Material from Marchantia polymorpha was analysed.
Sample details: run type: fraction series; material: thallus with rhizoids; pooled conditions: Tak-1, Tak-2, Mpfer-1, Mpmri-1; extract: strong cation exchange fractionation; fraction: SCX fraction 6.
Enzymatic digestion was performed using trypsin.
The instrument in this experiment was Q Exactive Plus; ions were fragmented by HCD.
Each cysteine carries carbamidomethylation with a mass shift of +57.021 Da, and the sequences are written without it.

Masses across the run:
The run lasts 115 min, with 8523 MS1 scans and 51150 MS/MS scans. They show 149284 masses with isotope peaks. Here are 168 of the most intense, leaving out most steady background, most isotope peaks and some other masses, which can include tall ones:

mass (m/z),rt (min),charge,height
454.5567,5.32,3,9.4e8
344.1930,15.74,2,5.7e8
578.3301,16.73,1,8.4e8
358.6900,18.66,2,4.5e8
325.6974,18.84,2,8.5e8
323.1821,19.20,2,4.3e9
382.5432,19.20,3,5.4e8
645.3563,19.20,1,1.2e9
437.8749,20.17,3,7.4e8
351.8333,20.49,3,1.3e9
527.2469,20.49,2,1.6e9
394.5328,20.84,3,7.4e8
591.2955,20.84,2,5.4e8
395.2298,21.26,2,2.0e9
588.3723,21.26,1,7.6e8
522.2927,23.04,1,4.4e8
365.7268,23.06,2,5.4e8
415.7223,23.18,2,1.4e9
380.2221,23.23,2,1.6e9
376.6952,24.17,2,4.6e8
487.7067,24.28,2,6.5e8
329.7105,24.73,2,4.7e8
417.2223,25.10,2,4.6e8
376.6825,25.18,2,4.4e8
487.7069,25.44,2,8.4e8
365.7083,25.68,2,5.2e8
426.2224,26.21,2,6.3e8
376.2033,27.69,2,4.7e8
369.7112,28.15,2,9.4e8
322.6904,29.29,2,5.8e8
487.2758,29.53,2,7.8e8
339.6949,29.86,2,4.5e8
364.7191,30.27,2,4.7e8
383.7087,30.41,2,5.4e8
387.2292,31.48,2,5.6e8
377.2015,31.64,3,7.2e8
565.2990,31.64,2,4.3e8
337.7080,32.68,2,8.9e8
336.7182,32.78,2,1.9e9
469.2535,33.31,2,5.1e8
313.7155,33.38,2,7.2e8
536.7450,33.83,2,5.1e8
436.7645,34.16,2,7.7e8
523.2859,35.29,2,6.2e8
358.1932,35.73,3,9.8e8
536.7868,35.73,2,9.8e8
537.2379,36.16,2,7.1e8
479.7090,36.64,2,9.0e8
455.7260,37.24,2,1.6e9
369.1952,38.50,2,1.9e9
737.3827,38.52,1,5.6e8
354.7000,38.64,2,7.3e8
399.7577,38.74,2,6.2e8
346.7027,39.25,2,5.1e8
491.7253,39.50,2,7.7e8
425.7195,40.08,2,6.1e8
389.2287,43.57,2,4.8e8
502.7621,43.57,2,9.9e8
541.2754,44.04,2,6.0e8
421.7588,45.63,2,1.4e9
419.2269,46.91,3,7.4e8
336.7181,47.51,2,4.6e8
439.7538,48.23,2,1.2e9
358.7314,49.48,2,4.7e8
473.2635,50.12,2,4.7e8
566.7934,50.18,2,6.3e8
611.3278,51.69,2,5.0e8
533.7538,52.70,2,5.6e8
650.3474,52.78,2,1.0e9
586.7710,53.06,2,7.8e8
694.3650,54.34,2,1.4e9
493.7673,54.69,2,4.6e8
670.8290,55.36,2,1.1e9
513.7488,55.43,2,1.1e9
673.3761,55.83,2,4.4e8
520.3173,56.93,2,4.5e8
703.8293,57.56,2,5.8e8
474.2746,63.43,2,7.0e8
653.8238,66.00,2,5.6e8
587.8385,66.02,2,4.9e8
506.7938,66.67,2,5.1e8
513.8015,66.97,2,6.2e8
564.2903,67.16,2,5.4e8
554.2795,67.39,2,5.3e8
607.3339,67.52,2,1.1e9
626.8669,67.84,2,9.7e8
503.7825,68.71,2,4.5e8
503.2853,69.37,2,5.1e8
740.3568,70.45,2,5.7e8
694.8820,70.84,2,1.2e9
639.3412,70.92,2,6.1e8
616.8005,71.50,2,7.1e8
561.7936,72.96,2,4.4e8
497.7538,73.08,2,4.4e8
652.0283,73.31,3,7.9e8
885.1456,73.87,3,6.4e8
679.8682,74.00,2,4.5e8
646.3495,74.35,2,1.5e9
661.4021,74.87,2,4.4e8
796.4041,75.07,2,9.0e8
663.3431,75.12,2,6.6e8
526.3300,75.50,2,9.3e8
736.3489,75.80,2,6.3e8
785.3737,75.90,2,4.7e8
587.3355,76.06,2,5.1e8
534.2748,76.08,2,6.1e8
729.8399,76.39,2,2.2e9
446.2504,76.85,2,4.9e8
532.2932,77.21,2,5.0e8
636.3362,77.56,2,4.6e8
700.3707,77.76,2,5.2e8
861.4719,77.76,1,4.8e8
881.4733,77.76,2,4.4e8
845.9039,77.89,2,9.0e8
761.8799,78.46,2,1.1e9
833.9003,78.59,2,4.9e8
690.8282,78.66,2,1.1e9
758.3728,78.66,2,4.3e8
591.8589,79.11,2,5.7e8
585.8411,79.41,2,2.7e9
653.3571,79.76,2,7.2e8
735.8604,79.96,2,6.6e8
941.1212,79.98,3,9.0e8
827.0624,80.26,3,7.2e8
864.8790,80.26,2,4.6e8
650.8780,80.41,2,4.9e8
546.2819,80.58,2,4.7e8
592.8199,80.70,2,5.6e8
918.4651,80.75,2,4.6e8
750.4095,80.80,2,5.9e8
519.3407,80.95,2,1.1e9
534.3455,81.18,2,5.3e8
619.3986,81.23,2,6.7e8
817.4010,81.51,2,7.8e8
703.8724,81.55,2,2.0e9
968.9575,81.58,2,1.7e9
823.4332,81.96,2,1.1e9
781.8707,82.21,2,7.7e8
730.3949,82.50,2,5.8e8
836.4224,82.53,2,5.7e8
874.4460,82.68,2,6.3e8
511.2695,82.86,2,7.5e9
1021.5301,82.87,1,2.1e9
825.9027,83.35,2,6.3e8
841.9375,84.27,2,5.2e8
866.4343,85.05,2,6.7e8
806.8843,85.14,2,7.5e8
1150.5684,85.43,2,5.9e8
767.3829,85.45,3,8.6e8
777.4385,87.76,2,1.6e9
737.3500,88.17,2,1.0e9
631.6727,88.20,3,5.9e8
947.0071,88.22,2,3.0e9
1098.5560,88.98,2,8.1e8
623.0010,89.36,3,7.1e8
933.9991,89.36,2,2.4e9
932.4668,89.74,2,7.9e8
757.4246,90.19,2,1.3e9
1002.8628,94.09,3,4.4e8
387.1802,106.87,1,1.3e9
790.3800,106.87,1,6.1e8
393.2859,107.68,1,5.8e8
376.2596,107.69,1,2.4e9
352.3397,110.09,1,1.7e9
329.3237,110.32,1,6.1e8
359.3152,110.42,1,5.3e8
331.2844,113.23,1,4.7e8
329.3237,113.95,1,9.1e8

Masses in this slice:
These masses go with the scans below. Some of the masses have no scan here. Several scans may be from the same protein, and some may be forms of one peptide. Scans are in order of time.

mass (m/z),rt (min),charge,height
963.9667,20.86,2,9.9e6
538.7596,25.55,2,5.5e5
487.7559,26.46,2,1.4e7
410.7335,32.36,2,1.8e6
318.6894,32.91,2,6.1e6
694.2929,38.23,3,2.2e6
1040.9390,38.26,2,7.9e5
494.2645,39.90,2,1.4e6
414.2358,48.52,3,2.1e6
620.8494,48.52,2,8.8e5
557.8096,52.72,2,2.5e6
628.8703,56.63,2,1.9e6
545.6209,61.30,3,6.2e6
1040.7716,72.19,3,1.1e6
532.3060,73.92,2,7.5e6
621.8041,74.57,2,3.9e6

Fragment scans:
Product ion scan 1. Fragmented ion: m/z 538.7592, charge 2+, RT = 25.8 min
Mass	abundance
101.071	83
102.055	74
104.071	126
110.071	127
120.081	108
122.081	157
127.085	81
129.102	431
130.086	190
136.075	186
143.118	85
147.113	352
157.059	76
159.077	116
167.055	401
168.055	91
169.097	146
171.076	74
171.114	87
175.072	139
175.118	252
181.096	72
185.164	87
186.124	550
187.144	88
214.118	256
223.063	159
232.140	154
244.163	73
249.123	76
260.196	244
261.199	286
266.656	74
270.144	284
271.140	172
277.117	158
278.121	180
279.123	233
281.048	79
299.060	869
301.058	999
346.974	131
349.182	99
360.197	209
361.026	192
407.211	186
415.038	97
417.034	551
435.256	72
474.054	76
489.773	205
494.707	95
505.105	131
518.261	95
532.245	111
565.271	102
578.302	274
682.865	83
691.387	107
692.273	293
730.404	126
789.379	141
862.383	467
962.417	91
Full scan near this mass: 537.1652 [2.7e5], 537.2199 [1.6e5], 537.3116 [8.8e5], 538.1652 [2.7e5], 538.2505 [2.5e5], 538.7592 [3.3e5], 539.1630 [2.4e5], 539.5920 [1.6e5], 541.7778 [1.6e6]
Sequence: NVGICGDGGAR as its M+1 isotope
Conf.: strong
From: nicotinate phosphoribosyltransferase (AXG93_3218s1030, A0A176WIK7)
Assigned peaks: y1 175.118, a2 186.124, b2 214.118, b3 271.140, y4 360.197, y6 532.245, y7 692.273, y9 862.383

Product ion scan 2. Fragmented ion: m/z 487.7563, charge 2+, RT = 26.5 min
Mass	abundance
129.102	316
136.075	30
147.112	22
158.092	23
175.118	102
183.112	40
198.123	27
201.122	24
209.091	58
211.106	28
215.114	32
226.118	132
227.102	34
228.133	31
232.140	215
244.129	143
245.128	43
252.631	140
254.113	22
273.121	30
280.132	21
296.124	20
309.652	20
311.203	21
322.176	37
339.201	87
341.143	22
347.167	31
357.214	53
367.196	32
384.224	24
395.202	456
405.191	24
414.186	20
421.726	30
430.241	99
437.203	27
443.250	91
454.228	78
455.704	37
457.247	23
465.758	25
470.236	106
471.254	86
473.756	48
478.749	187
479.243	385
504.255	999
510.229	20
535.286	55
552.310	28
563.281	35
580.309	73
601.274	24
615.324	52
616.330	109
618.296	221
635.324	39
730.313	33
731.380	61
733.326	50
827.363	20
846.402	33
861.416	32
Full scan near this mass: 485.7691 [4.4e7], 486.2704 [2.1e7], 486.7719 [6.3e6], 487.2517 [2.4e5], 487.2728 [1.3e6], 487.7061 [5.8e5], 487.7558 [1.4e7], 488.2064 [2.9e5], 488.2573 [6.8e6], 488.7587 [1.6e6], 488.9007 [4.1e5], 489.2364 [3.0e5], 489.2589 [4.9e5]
Sequence: KDLQEWR
Conf.: weak
From: Uncharacterized protein (AXG93_4448s1150, A0A176VD13), if the peptide is right
Assigned peaks: y1-NH3 158.092, y1 175.118, b2-H2O 226.118, b2-NH3 227.102, b2 244.129, y4^2+ 309.652, b3-H2O 339.201, b3 357.214, prec-H2O^2+ 478.749, prec-NH3^2+ 479.243, y4-NH3 601.274, y4 618.296, y5 731.380, y6 846.402
Looks chimeric with: M(+15.99)PGYYDGR (2+), giving y2 232.140, y3 347.167, y4 510.229, y6 730.313, y7 827.363

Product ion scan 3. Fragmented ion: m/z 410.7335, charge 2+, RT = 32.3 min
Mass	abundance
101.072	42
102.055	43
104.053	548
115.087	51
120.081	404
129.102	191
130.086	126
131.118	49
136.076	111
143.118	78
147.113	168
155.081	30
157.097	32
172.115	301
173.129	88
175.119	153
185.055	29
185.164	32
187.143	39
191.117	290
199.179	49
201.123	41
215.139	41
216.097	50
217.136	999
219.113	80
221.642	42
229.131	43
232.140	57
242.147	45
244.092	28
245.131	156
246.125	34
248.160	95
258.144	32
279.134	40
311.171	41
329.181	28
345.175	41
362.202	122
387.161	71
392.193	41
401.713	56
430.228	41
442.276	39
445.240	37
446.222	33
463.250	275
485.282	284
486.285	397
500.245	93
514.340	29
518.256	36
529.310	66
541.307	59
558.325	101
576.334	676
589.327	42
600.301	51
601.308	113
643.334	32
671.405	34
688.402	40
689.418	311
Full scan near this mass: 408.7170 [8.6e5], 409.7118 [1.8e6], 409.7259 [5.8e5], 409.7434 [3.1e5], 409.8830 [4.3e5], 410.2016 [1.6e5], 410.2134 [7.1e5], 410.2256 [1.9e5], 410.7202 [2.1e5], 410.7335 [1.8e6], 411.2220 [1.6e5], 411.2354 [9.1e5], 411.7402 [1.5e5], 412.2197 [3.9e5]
Sequence: MLLTNTK
Conf.: very strong
From: Mevalonate kinase (AXG93_725s1090, A0A176WDZ6)
Assigned peaks: immonium M 104.053, y1-H2O 129.102, y1-NH3 130.086, y1 147.113, int. LT-CO 187.143, int. LT 215.139, int. TN 216.097, a2 217.136, b2 245.131, y2 248.160, int. LTN-H2O 311.171, int. LTN 329.181, y3-NH3 345.175, y3 362.202, int. LTNT 430.228, y4-H2O 445.240, y4-NH3 446.222, y4 463.250, y5-H2O 558.325, y5 576.334, y6-H2O 671.405, y6 689.418

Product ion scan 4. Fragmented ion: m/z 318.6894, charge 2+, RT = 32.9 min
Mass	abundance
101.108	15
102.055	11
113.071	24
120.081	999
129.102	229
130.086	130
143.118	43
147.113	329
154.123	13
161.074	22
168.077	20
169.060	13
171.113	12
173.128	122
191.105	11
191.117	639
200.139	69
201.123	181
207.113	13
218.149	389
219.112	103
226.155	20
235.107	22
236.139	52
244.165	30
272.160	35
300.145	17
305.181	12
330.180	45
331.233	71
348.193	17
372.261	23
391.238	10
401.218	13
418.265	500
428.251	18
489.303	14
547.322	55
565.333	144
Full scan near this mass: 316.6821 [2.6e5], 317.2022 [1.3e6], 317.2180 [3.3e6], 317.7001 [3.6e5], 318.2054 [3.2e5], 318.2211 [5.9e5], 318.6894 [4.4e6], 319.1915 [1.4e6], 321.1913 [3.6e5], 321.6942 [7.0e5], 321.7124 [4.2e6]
Sequence: no confident match

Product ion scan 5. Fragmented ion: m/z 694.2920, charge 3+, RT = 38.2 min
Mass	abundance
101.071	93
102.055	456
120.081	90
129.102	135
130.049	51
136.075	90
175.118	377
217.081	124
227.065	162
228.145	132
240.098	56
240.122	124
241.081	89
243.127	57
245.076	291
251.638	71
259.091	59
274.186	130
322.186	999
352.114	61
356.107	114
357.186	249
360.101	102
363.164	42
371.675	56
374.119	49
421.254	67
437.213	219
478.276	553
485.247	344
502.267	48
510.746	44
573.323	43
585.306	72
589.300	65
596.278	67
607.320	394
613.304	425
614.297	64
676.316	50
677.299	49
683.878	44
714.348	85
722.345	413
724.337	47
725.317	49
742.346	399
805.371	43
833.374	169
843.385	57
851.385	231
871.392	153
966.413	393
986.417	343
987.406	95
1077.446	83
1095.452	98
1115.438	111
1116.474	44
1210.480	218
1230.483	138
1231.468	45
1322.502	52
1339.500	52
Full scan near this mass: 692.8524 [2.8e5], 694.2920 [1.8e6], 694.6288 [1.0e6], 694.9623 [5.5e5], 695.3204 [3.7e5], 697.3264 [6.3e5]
Sequence: RAEQQEEDEDEDEGFVR
Conf.: very strong
From: phosphoribosylglycinamide formyltransferase 1 (Mp_5g18320, A0AAF6BJP6)
Assigned peaks: immonium Q 101.071, immonium E 102.055, immonium F 120.081, y1 175.118, int. ED-CO 217.081, int. ED-H2O 227.065, b2 228.145, int. EE-H2O 241.081, b4^2+ 243.127, int. ED 245.076, int. EE 259.091, y2 274.186, int. EED-H2O 356.107, b3 357.186, int. DED 360.101, b6-NH3^2+ 363.164, b6^2+ 371.675, int. EED 374.119, y3 421.254, y4 478.276, b4 485.247, a5 585.306, y5-H2O 589.300, b5-NH3 596.278, y5 607.320, b5 613.304, a6 714.348, y6 722.345, b6-H2O 724.337, b6-NH3 725.317, b6 742.346, y7-H2O 833.374, y7 851.385, b7 871.392, y8 966.413, b8 986.417, y9-H2O 1077.446, y9 1095.452, y10 1210.480, b10 1230.483, y11-NH3 1322.502

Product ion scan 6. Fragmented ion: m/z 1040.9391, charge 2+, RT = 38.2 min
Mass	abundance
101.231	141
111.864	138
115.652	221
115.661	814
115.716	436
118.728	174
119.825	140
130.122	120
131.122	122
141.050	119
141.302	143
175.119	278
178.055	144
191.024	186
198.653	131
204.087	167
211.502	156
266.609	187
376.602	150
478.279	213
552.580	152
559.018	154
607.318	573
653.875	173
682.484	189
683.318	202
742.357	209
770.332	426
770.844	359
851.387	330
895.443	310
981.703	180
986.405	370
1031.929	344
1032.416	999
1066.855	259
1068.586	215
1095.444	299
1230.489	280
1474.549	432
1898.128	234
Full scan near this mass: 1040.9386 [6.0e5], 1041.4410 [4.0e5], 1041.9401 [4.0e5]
Same neutral mass as scan 5, at another charge and at about the same time. Shared peaks include scan 5's b6, b8, b10, y1, y4, y5, y7 and y9.
Sequence: RAEQQEEDEDEDEGFVR
Conf.: strong
From: phosphoribosylglycinamide formyltransferase 1 (Mp_5g18320, A0AAF6BJP6)
Assigned peaks: y1 175.119, y4 478.279, y5 607.318, b6 742.357, y7 851.387, b8 986.405, prec-H2O^2+ 1031.929, prec-NH3^2+ 1032.416, y9 1095.444, b10 1230.489, b12 1474.549

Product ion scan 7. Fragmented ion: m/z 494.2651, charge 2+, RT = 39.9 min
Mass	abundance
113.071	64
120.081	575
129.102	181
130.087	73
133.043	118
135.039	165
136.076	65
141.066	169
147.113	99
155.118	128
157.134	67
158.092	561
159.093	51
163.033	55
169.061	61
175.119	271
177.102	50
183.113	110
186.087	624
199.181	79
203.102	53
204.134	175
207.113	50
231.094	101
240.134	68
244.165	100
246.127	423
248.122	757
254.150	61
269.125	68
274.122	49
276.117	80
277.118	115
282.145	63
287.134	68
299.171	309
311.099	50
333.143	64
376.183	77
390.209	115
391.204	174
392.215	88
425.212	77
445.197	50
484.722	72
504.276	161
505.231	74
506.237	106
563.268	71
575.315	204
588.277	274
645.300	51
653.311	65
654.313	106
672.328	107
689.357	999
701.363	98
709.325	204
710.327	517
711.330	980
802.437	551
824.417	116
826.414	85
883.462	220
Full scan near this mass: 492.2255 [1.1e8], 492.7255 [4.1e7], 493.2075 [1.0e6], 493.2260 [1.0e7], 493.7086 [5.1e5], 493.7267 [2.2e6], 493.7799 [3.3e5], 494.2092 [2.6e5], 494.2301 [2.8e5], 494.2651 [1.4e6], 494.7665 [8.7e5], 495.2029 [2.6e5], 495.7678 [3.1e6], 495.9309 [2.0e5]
Sequence: NAINALSER
Conf.: very strong
From: UEV domain-containing protein (AXG93_4697s1290, A0A176VQB4)
Assigned peaks: a2 158.092, b2-NH3 169.061, y1 175.119, b2 186.087, b3-NH3 282.145, y2-NH3 287.134, b3 299.171, y4 504.276, y5 575.315, y6-NH3 672.328, y6 689.357, y7 802.437

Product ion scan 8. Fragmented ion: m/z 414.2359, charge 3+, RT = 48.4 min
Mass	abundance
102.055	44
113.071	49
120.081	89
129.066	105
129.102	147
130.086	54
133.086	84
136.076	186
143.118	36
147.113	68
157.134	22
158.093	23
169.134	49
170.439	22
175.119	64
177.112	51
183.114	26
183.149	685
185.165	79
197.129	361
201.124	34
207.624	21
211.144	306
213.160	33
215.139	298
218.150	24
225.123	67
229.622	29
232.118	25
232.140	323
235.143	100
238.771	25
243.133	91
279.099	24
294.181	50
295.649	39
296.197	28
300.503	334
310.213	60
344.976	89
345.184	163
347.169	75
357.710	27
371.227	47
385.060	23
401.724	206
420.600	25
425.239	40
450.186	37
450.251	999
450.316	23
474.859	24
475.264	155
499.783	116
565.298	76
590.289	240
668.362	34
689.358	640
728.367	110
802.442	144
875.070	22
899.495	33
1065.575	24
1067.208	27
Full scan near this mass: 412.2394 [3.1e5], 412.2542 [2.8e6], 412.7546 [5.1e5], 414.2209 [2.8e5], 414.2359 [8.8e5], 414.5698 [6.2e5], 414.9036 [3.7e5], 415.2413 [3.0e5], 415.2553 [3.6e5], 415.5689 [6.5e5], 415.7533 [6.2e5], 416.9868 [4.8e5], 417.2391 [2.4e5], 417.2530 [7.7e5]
Sequence: EIVPIVDKDGR
Conf.: very strong
From: RimM N-terminal domain-containing protein (AXG93_154s1740, A0A176VIJ4)
Assigned peaks: a1 102.055, y1-NH3 158.093, int. VP-CO 169.134, y1 175.119, int. PI-CO 183.149, int. IV-CO 185.165, int. VP 197.129, int. PI 211.144, int. IV 213.160, a2 215.139, b2-H2O 225.123, y4-NH3^2+ 229.622, y2 232.140, b2 243.133, y5^2+ 295.649, y8^3+ 300.503, int. IVP 310.213, y6^2+ 345.184, y3 347.169, y7^2+ 401.724, int. PIVD 425.239, y8^2+ 450.251, y4 475.264, y9^2+ 499.783, y5 590.289, int. PIVDKD 668.362, y6 689.358, y7 802.442, y8 899.495

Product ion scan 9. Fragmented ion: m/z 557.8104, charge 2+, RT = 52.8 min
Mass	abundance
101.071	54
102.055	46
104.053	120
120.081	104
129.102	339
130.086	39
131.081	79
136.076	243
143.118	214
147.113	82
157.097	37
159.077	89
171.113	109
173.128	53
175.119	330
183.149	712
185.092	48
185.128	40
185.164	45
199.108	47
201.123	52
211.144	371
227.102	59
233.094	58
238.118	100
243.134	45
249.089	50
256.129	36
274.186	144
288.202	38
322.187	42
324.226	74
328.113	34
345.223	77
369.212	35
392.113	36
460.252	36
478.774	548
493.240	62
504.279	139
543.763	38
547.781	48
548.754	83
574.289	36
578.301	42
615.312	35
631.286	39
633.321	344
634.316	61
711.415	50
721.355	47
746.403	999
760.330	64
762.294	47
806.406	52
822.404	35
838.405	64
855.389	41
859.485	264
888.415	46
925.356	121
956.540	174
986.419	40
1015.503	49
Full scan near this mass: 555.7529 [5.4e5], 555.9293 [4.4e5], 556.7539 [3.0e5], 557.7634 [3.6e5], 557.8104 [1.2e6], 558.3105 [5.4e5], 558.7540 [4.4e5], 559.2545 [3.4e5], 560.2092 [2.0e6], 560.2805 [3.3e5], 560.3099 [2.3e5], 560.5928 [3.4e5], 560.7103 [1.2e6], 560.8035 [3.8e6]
Sequence: ASPILETEVR
Conf.: very strong
From: RimM N-terminal domain-containing protein (AXG93_154s1740, A0A176VIJ4)
Assigned peaks: immonium E 102.055, a2 131.081, int. SP-CO 157.097, b2 159.077, y1 175.119, int. PI-CO 183.149, int. SP 185.092, int. PI 211.144, b3-H2O 238.118, int. LE 243.134, b3 256.129, y2 274.186, int. PIL 324.226, b4 369.212, y8^2+ 478.774, y4 504.279, y5-H2O 615.312, y5 633.321, y6 746.403, y7 859.485, y8 956.540

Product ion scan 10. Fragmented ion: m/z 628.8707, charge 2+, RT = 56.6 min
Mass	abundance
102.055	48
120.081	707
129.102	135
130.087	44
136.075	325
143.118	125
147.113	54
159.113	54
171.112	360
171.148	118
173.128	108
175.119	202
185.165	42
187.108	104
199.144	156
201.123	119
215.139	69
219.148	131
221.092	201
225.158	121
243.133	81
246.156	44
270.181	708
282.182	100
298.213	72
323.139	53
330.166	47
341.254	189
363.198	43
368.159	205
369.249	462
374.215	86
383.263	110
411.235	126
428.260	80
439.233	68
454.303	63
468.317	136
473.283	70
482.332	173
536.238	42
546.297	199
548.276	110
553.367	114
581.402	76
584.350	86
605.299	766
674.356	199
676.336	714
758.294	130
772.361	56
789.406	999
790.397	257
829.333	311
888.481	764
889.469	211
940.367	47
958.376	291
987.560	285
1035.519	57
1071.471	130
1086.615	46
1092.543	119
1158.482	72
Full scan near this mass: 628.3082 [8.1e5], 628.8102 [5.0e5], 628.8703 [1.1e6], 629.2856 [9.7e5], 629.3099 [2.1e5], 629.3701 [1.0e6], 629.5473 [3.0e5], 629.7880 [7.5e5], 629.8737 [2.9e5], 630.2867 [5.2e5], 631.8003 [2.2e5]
Sequence: VAVVVLAGGQSTR
Conf.: very strong
From: RimM N-terminal domain-containing protein (AXG93_154s1740, A0A176VIJ4)
Assigned peaks: a2 143.118, b2 171.112, int. VV-CO 171.148, y1 175.119, int. VV 199.144, b3 270.181, int. VVV 298.213, a4 341.254, y3 363.198, b4 369.249, int. VVLA 383.263, b5 468.317, y5 548.276, b6 581.402, y6 605.299, y7 676.336, y9 888.481, y10 987.560, y11 1086.615

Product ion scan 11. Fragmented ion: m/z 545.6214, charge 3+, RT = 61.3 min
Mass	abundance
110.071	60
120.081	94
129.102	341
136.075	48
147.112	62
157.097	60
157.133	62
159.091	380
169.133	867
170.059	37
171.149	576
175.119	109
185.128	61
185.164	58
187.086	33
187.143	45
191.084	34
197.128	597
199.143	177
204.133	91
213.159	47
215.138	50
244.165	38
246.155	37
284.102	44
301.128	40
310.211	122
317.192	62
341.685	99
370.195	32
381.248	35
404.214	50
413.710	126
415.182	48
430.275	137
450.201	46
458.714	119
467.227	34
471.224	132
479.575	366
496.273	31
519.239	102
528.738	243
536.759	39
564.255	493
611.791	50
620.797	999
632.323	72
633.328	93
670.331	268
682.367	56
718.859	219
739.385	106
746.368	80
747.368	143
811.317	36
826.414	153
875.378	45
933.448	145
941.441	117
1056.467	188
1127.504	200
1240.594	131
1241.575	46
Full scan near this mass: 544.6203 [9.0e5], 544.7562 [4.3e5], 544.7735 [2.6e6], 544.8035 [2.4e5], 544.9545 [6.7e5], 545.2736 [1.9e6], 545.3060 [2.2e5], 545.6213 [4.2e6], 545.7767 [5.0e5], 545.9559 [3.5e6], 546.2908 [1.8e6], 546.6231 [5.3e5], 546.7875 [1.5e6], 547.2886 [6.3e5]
Sequence: VVPVLADDSGHDLAAR
Conf.: very strong
From: phosphoribosylglycinamide formyltransferase 1 (Mp_5g18320, A0AAF6BJP6)
Assigned peaks: immonium H 110.071, int. LA-CO 157.133, int. VP-CO 169.133, a2 171.149, y1 175.119, int. LA 185.128, int. VL-CO 185.164, int. VP 197.128, b2 199.143, int. VL 213.159, y2 246.155, int. PVL 310.211, y3 317.192, y6^2+ 341.685, y7^2+ 370.195, int. PVLA 381.248, y8^2+ 413.710, int. LADD 415.182, y4 430.275, y9^2+ 471.224, y14^3+ 479.575, int. PVLAD 496.273, y10^2+ 528.738, y11^2+ 564.255, y12-H2O^2+ 611.791, y12^2+ 620.797, y13^2+ 670.331, y6 682.367, y14^2+ 718.859, y7 739.385, y8 826.414, y9 941.441, y10 1056.467, y11 1127.504, y12 1240.594
Looks chimeric with: GVWNLDAEGK (2+), giving y1 147.112, b2 157.097, y2 204.133, y4 404.214, y5 519.239, y6 632.323, y7 746.368

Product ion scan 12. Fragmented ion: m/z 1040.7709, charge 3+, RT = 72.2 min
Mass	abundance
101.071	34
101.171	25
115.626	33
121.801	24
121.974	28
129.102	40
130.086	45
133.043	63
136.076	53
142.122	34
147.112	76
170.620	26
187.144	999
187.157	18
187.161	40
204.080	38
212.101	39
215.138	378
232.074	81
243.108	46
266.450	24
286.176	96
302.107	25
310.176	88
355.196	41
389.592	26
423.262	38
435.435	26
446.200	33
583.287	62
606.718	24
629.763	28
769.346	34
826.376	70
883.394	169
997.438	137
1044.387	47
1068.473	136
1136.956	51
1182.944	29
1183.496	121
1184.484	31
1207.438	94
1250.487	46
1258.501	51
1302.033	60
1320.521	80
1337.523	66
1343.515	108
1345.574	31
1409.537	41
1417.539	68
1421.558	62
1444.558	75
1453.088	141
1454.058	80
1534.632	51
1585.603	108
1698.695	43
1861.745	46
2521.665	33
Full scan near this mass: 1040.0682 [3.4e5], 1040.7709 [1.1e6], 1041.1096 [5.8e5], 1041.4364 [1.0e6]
Sequence: TIACASDECHLYINQCDANGGGECLYK as its M+1 isotope
Conf.: very strong
From: Peptidase A1 domain-containing protein (AXG93_374s1190, A0A176WKC4)
Assigned peaks: immonium Q 101.071, y1-H2O 129.102, y1-NH3 130.086, immonium C(cam) 133.043, immonium Y 136.076, y1 147.112, a2 187.144, int. AC-CO 204.080, b2 215.138, int. AC 232.074, int. NQ 243.108, b3 286.176, y2 310.176, y3 423.262, b4 446.200, y4 583.287, b11^2+ 629.763, y6 769.346, y7 826.376, y8 883.394, y9 997.438, y10 1068.473, y11 1183.496, b11 1258.501, y22^2+ 1302.033, y12 1343.515, b12 1421.558, y25-NH3^2+ 1444.558, y25^2+ 1453.088, y15 1698.695

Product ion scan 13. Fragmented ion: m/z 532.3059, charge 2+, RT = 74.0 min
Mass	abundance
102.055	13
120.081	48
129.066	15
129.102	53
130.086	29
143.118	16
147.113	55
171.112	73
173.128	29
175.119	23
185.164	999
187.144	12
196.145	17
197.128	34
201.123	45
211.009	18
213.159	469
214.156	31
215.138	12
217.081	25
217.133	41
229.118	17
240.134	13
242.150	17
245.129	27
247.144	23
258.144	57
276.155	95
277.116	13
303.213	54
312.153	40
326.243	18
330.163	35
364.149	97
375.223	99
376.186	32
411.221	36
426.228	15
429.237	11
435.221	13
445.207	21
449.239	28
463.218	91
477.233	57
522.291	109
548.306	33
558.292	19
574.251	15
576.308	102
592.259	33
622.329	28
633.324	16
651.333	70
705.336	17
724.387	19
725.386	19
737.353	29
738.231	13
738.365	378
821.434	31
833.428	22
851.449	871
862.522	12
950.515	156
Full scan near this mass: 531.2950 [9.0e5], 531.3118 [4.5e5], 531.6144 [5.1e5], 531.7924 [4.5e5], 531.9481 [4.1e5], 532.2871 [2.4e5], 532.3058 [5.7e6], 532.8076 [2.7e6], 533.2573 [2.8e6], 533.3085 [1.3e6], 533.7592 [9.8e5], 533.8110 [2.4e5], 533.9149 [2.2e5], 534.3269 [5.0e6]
Sequence: IVISEFVEK
Conf.: very strong
From: Mevalonate kinase (AXG93_725s1090, A0A176WDZ6)
Assigned peaks: immonium E 102.055, immonium F 120.081, y1-H2O 129.102, y1-NH3 130.086, y1 147.113, int. IS-CO 173.128, a2 185.164, int. IS 201.123, b2 213.159, int. SE 217.081, int. VE 229.118, int. FV 247.144, y2-H2O 258.144, y2 276.155, int. EF 277.116, int. ISE-H2O 312.153, b3 326.243, int. ISE 330.163, int. SEF 364.149, y3 375.223, int. EFV 376.186, y7^2+ 426.228, int. SEFV 463.218, int. ISEF 477.233, y4 522.291, y5-H2O 633.324, y5 651.333, y6 738.365, y7 851.449, y8 950.515

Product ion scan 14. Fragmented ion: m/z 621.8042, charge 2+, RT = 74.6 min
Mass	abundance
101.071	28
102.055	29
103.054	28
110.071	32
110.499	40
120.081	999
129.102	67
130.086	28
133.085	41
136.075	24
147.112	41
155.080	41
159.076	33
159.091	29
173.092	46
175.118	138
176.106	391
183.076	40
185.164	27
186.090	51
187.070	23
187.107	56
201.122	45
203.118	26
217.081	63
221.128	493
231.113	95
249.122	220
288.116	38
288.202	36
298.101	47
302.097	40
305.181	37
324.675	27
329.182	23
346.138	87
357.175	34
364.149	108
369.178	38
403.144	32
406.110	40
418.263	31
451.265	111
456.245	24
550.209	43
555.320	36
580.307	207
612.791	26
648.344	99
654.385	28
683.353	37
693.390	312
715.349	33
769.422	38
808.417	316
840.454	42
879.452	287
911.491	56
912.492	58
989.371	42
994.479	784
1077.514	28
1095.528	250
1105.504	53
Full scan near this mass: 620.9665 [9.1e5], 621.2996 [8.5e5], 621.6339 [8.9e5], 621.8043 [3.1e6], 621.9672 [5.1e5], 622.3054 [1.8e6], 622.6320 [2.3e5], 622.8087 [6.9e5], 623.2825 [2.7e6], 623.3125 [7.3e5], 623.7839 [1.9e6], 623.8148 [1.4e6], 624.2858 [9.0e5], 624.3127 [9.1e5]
Sequence: FTDADIEYLR
Conf.: very strong
From: nicotinate phosphoribosyltransferase (AXG93_3218s1030, A0A176WIK7)
Assigned peaks: immonium E 102.055, immonium F 120.081, immonium Y 136.075, int. DA-CO 159.076, y1 175.118, int. DA 187.070, int. TD 217.081, a2 221.128, b2-H2O 231.113, b2 249.122, int. TDA 288.116, y2 288.202, int. DAD 302.097, b3-H2O 346.138, b3 364.149, int. TDAD 403.144, y3 451.265, b5 550.209, y4 580.307, prec-H2O^2+ 612.791, y5 693.390, y6 808.417, y7 879.452, y8 994.479, y9-H2O 1077.514, y9 1095.528
Looks chimeric with: EADVQM(+15.99)M(+15.99)LAADVHLGTK (3+), giving y1 147.112, y3 305.181, y4 418.263, y5 555.320, y7 769.422, y8 840.454, y9 911.491

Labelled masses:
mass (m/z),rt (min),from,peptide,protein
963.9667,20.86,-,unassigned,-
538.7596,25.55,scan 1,NVGICGDGGAR as its M+1 isotope,nicotinate phosphoribosyltransferase (A0A176WIK7)
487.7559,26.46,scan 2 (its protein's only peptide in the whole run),KDLQEWR (only a guess),"Uncharacterized protein (A0A176VD13), if the peptide is right (rests on one peptide)"
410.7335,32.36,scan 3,MLLTNTK,Mevalonate kinase (A0A176WDZ6)
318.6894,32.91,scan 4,unassigned,-
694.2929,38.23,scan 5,RAEQQEEDEDEDEGFVR,phosphoribosylglycinamide formyltransferase 1 (A0AAF6BJP6)
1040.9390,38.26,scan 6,RAEQQEEDEDEDEGFVR,phosphoribosylglycinamide formyltransferase 1 (A0AAF6BJP6)
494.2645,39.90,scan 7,NAINALSER,UEV domain-containing protein (A0A176VQB4)
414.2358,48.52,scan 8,EIVPIVDKDGR,RimM N-terminal domain-containing protein (A0A176VIJ4)
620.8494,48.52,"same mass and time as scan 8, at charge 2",EIVPIVDKDGR,RimM N-terminal domain-containing protein (A0A176VIJ4)
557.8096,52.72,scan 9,ASPILETEVR,RimM N-terminal domain-containing protein (A0A176VIJ4)
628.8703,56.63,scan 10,VAVVVLAGGQSTR,RimM N-terminal domain-containing protein (A0A176VIJ4)
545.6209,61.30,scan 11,VVPVLADDSGHDLAAR,phosphoribosylglycinamide formyltransferase 1 (A0AAF6BJP6)
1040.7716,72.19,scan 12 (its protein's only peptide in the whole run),TIACASDECHLYINQCDANGGGECLYK as its M+1 isotope,Peptidase A1 domain-containing protein (A0A176WKC4) (rests on one peptide)
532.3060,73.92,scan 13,IVISEFVEK,Mevalonate kinase (A0A176WDZ6)
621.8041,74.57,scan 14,FTDADIEYLR,nicotinate phosphoribosyltransferase (A0A176WIK7)

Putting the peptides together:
- Scans 1 and 14: 2 peptides of nicotinate phosphoribosyltransferase (AXG93_3218s1030, A0A176WIK7). These scans cover residues 68-78 and 156-165 of its 632 residues.
- Scans 3 and 13: 2 peptides of Mevalonate kinase (AXG93_725s1090, A0A176WDZ6). These scans cover residues 212-220 and 355-361 of its 561 residues.
- Scans 5, 6 and 11: 2 peptides of phosphoribosylglycinamide formyltransferase 1 (Mp_5g18320, A0AAF6BJP6). These scans cover residues 113-129 and 288-303 of its 345 residues.
- Scans 8, 9 and 10: 3 peptides of RimM N-terminal domain-containing protein (AXG93_154s1740, A0A176VIJ4). These scans cover residues 89-98, 257-267 and 419-431 of its 829 residues.